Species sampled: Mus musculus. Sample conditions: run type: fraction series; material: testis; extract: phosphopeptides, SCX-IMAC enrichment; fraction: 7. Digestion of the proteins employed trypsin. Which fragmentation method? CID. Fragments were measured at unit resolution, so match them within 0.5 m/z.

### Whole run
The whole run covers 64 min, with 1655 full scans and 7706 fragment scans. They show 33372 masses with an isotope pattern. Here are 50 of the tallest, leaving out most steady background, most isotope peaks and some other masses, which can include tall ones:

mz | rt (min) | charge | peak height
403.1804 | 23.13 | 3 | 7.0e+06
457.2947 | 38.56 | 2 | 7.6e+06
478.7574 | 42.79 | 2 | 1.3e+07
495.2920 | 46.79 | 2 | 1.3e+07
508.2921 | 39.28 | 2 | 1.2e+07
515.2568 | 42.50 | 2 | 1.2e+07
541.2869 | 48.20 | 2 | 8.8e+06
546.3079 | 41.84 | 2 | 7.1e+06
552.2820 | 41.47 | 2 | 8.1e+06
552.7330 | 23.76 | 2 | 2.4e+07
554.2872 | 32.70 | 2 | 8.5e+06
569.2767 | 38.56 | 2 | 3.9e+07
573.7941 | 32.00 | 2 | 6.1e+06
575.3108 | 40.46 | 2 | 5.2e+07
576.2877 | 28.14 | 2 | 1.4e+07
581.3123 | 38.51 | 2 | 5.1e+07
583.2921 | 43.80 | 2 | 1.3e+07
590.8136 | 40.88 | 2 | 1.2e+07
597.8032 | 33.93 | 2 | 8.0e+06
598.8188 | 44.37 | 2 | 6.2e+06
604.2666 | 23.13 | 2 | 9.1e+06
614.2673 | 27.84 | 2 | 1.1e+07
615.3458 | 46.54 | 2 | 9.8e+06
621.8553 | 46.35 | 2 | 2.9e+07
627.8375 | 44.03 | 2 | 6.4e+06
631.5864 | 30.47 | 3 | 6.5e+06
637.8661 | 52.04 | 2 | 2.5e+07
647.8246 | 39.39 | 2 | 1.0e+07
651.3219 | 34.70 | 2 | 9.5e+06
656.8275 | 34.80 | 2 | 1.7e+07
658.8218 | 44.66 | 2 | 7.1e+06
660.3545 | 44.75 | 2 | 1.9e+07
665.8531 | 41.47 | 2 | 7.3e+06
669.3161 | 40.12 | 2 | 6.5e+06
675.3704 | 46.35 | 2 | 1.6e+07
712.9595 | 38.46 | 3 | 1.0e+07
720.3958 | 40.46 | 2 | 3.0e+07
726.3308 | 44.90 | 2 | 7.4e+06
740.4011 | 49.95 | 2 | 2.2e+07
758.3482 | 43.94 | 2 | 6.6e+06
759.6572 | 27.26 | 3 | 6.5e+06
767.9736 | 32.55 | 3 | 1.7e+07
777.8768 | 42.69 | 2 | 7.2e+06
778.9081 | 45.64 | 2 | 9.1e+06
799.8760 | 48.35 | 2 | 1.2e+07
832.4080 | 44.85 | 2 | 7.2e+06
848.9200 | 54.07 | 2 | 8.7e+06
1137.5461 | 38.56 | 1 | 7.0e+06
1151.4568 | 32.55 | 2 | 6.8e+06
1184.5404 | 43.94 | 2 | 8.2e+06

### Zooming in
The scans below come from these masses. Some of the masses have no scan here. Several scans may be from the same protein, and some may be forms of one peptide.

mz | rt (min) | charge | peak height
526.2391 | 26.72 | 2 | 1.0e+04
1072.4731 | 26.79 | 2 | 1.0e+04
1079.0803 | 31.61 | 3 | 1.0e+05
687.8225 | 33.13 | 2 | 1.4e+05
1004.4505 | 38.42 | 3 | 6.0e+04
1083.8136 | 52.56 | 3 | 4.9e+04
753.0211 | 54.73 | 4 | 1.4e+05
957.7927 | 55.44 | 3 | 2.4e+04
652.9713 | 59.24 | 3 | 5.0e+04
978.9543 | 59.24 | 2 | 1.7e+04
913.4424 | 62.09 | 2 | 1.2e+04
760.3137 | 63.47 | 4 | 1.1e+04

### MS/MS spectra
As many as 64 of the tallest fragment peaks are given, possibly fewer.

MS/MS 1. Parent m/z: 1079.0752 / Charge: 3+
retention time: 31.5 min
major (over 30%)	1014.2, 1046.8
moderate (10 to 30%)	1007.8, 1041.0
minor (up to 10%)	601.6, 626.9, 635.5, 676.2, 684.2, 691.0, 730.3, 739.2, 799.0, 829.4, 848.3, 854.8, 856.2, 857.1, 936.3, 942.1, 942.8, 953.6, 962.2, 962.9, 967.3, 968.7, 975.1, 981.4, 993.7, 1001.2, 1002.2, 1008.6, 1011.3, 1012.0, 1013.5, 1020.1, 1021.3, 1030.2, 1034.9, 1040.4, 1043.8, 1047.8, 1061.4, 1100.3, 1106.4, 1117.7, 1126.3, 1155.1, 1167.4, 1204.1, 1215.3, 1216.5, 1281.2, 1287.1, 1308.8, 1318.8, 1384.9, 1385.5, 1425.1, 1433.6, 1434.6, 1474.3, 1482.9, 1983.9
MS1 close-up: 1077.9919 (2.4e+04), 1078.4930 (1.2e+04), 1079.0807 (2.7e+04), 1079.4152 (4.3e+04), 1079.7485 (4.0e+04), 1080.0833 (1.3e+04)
Match: TDDSQEKT[Phospho]DDS[Phospho]QETQDS[Phospho]QKVELSEPR 0.65; alternatively TDDSQEKT[Phospho]DDSQET[Phospho]QDS[Phospho]QKVELSEPR 0.10
These differ only in where the modification sits.
Ions assigned under the best match:
601.6 y5+
626.9 y10++
799.0 y13++
962.2 y16-H3PO4++
1011.3 y16++
1046.8 precursor-H3PO4+++
1100.3 b9+
1155.1 b19-H3PO4++
1204.1 b19++
1215.3 b10+
1216.5 b10+ M+1
1433.6 b24-H3PO4++
1482.9 b24++

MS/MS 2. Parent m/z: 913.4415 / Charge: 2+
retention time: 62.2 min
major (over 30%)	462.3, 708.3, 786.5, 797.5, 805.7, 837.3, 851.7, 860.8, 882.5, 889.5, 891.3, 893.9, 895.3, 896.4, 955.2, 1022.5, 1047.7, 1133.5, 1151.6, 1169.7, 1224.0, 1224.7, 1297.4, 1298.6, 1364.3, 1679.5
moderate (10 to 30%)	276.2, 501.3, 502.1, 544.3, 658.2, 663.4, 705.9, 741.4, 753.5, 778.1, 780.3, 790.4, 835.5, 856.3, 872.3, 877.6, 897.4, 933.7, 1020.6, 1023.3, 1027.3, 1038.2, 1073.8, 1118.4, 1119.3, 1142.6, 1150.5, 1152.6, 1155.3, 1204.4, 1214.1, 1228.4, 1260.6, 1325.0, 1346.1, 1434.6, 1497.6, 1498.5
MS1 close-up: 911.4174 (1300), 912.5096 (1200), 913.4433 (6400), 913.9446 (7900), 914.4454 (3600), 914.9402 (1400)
Match: SLQSLFQQWDMSVEK 0.98
Ions assigned:
276.2 y2+
462.3 y4+
501.3 a5+
658.2 b6-H2O+
705.9 y11++
708.3 y6+
1022.5 y8+
1023.3 y8+ M+1
1118.4 b9+
1150.5 y9+
1297.4 y10+
1298.6 y10+ M+1
1364.3 b11+
1434.6 b12-NH3+
1497.6 y12+
1498.5 y12+ M+1
1679.5 b14+

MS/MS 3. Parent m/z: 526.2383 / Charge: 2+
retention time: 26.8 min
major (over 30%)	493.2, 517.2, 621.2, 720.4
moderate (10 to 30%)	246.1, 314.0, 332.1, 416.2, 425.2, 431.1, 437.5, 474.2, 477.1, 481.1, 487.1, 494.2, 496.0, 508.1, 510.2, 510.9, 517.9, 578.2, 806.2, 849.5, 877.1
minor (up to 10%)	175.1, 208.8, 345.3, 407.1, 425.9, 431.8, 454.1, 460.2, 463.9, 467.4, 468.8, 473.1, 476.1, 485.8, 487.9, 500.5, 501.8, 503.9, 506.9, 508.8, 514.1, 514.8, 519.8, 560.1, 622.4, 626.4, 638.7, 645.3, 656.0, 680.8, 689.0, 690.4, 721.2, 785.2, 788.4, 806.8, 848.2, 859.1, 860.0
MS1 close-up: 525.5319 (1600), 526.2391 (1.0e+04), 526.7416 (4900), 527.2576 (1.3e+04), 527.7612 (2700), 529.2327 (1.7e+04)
Match: DSEVM[Oxidation]EVAR 0.99
Ions assigned:
246.1 y2+
314.0 b3-H2O+
332.1 b3+
345.3 y3+
425.2 y7++
431.1 b4+
468.8 y8++
474.2 y4+
517.2 precursor-H2O++
560.1 b5-H2O+
578.2 b5+
621.2 y5+
720.4 y6+
806.2 b7+
849.5 y7+

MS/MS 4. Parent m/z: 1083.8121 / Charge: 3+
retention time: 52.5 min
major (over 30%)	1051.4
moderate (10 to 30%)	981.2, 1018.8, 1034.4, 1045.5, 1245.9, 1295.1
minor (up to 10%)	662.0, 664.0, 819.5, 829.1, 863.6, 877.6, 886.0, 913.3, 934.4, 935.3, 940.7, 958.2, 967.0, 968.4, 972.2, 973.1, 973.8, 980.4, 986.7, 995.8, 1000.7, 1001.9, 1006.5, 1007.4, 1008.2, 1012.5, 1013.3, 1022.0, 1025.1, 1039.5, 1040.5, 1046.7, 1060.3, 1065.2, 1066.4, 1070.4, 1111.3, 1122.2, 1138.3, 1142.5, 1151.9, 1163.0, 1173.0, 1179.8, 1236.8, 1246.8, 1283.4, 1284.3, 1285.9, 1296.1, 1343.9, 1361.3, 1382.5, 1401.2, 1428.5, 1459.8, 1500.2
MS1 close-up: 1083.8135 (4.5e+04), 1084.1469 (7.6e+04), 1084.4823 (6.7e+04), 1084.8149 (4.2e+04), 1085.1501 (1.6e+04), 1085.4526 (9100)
Match: S[Phospho]LNS[Phospho]VVTSEPDKHSLLVGDFREDDDTTL 0.60; alternatively S[Phospho]LNSVVTSEPDKHS[Phospho]LLVGDFREDDDTTL 0.10; alternatively SLNS[Phospho]VVTSEPDKHS[Phospho]LLVGDFREDDDTTL 0.10; alternatively S[Phospho]LNSVVTS[Phospho]EPDKHSLLVGDFREDDDTTL 0.05
These differ only in where the modification sits.
Ions assigned under the best match:
935.3 b17-H3PO4++
981.2 y17++
1034.4 b27-H2O+++
1051.4 precursor-H3PO4+++
1060.3 b9-NH3+
1245.9 y22++
1295.1 y23++
1401.2 b24++

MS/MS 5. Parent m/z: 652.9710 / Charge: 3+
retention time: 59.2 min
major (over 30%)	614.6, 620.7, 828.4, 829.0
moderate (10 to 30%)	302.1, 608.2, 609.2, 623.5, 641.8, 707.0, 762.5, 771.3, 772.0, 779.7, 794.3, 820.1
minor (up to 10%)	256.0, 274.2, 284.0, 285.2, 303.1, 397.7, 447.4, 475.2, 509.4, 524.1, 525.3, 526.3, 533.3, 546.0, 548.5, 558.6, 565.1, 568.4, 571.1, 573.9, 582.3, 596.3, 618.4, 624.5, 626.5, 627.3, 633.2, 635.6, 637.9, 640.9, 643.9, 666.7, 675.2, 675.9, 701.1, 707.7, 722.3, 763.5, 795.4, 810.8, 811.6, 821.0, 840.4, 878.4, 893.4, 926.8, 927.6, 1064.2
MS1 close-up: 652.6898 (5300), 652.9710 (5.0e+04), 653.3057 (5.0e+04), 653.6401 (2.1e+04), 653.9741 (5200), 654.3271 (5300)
Match: DWNES[Phospho]PVRVWVNTFK 0.99
Ions assigned:
284.0 b2-H2O+
302.1 b2+
533.3 b9-H3PO4++
582.3 b9++
608.2 y5+
614.6 y14+++
620.7 precursor-H3PO4+++
623.5 y10++
626.5 b10-H3PO4++
675.2 b10++
707.0 y11++
722.3 y12-H3PO4++
762.5 y12-H2O++
771.3 y12++
779.7 y13-H3PO4++
794.3 y6+
795.4 y6+ M+1
828.4 y13++
893.4 y7+
1064.2 b8+

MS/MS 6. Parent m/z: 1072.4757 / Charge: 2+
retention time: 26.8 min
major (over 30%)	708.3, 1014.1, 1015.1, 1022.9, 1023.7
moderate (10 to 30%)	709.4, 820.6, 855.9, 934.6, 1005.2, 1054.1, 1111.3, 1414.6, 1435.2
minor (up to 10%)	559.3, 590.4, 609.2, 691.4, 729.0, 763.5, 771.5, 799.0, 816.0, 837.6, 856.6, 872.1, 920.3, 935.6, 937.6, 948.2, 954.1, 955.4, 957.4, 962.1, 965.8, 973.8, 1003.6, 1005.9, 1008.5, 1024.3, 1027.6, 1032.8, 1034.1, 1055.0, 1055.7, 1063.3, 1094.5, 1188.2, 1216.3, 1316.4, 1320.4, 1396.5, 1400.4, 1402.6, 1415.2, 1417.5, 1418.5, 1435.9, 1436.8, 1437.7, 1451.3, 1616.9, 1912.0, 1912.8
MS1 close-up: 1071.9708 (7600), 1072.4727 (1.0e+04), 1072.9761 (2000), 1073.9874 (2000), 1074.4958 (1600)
Match: DSTEAPKPESS[Phospho]PEPPPGQGR picked at isotope +1 0.85; alternatively DSTEAPKPES[Phospho]SPEPPPGQGR picked at isotope +1 0.15
These differ only in where the modification sits.
Ions assigned under the best match:
691.4 y7-NH3+
708.3 y7+
709.4 y7+ M+1
771.5 y15-H3PO4++
820.6 y15++ or y8-NH3+
837.6 y8+
855.9 y16++
934.6 y9+
935.6 y9+ M+1
937.6 b9-H2O+
955.4 b9+
1003.6 y10-H3PO4+
1022.9 precursor-H3PO4++
1111.3 b11-H3PO4+
1396.5 y13-H2O+
1414.6 y13+
1417.5 b13-H2O+
1912.0 b18+

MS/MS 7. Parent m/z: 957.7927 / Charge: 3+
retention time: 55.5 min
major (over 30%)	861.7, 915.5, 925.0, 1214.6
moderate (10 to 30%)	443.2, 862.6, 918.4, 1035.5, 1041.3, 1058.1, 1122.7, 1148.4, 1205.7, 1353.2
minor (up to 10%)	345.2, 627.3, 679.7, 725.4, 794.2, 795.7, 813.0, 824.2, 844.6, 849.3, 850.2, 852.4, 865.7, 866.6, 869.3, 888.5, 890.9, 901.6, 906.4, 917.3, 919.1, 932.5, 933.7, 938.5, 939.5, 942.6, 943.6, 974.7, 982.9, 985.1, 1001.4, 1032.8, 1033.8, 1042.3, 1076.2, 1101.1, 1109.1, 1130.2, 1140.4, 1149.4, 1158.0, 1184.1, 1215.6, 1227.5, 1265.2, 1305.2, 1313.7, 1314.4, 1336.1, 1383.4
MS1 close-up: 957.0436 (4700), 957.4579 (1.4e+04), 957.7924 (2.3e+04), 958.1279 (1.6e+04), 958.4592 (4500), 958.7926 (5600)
Match: LSADYEKVELPLEDQVGDLEALS[Phospho]EK picked at isotope +1 0.99
Ions assigned:
345.2 y3-H3PO4+
443.2 y3+
627.3 y5+
679.7 b12++
861.7 y15++
915.5 b16++
918.4 y16++
925.0 precursor-H3PO4+++
943.6 b17++ or y9-H3PO4+
982.9 y17++
1001.4 b18++
1035.5 b9+
1041.3 y9+
1042.3 y9+ M+1
1058.1 b19++
1122.7 b20++
1140.4 y10+
1148.4 b10+
1149.4 b10+ M+1
1158.0 b21++
1205.7 b22-H2O++
1214.6 b22++
1227.5 b11-H2O+
1313.7 b24-H3PO4++
1383.4 y12+

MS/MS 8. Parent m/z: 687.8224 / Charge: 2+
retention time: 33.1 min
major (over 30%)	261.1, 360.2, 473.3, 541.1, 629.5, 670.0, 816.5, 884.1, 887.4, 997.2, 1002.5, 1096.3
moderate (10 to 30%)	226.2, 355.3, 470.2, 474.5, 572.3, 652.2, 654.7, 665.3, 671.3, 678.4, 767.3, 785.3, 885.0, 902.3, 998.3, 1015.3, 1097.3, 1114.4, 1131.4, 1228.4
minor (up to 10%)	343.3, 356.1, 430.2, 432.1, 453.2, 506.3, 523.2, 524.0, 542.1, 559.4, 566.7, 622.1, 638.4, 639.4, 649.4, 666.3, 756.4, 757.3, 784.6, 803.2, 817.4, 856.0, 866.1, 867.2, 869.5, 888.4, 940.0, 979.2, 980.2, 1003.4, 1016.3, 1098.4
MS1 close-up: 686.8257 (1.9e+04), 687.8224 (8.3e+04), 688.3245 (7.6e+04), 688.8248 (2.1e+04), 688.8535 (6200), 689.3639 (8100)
Match: ENEDAEDVIVNK 0.99
Ions assigned:
226.2 b2-H2O+
261.1 y2+
355.3 b3-H2O+
360.2 y3+
470.2 b4-H2O+
473.3 y4+
474.5 y4+ M+1
541.1 b5-H2O+
572.3 y5+
785.3 b7-H2O+
803.2 b7+
816.5 y7+
817.4 y7+ M+1
869.5 y8-H2O+
887.4 y8+
888.4 y8+ M+1
902.3 b8+
1002.5 y9+
1003.4 y9+ M+1
1015.3 b9+
1016.3 b9+ M+1
1114.4 b10+
1131.4 y10+
1228.4 b11+

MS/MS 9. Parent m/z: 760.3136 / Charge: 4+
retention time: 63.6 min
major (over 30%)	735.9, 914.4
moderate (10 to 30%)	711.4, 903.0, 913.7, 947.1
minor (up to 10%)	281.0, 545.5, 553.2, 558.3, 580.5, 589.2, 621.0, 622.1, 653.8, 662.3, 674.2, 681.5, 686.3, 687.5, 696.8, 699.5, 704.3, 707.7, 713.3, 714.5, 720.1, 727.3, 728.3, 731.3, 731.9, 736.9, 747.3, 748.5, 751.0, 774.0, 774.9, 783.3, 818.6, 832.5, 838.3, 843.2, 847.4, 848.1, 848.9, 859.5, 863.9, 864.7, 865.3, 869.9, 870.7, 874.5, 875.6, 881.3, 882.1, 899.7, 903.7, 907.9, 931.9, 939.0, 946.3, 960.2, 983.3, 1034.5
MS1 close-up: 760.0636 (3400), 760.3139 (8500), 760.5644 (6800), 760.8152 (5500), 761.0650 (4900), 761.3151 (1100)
Match: DENGTS[Phospho]VAEYPMSSSQS[Phospho]HKGVDVNAAVV 0.20; alternatively DENGTS[Phospho]VAEYPMSSS[Phospho]QSHKGVDVNAAVV 0.15; alternatively DENGT[Phospho]SVAEYPMSSSQS[Phospho]HKGVDVNAAVV 0.15; alternatively DENGT[Phospho]SVAEYPMSSS[Phospho]QSHKGVDVNAAVV 0.10
These differ only in where the modification sits.
Ions assigned under the best match:
686.3 y19+++
731.3 b13++
735.9 precursor-H3PO4++++
818.6 b15++
947.1 y18++

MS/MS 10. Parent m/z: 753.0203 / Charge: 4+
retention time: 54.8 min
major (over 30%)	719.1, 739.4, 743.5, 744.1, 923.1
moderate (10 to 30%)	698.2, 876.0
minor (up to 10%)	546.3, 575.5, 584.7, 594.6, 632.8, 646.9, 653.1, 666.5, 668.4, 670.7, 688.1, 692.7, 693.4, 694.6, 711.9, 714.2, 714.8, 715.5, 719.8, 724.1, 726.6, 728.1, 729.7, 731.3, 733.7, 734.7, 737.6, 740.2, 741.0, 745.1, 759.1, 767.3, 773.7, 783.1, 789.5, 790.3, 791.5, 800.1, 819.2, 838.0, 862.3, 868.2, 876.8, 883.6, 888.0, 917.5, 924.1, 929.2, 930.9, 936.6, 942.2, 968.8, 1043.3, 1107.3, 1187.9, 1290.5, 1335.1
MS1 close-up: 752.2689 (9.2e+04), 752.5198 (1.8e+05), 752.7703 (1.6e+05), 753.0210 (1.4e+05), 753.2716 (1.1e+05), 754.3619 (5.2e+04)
Match: none found

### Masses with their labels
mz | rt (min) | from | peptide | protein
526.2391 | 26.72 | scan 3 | DSEVM[Oxidation]EVAR | Akap12
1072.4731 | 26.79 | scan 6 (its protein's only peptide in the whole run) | DSTEAPKPESS[Phospho]PEPPPGQGR picked at isotope +1 (site uncertain) | Ints1 (rests on one peptide)
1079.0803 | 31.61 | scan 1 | TDDSQEKT[Phospho]DDS[Phospho]QETQDS[Phospho]QKVELSEPR (uncertain) | Mcm3, if the peptide is right
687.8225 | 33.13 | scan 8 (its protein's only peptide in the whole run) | ENEDAEDVIVNK | Ift122 (rests on one peptide)
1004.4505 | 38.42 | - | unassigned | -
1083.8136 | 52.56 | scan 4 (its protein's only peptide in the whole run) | S[Phospho]LNS[Phospho]VVTSEPDKHSLLVGDFREDDDTTL (site uncertain) | Atp7a (rests on one peptide)
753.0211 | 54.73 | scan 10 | unassigned | -
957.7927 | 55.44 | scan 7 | LSADYEKVELPLEDQVGDLEALS[Phospho]EK picked at isotope +1 | Akap12
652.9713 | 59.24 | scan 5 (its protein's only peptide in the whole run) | DWNES[Phospho]PVRVWVNTFK | Myo9a (rests on one peptide)
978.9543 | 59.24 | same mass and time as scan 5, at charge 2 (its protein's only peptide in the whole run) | DWNES[Phospho]PVRVWVNTFK | Myo9a (rests on one peptide)
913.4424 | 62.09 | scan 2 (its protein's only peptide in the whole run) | SLQSLFQQWDMSVEK | Predicted gene 1140 (A2BH01) (rests on one peptide)
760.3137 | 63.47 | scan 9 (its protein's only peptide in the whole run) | DENGTS[Phospho]VAEYPMSSSQS[Phospho]HKGVDVNAAVV (only a guess) | Prima1, if the peptide is right (rests on one peptide)

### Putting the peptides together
- Scans 3 and 7: 2 peptides of A-kinase anchor protein 12 (Akap12, Q9WTQ5). These scans cover residues 349-373 and 1271-1279 of its 1684 residues.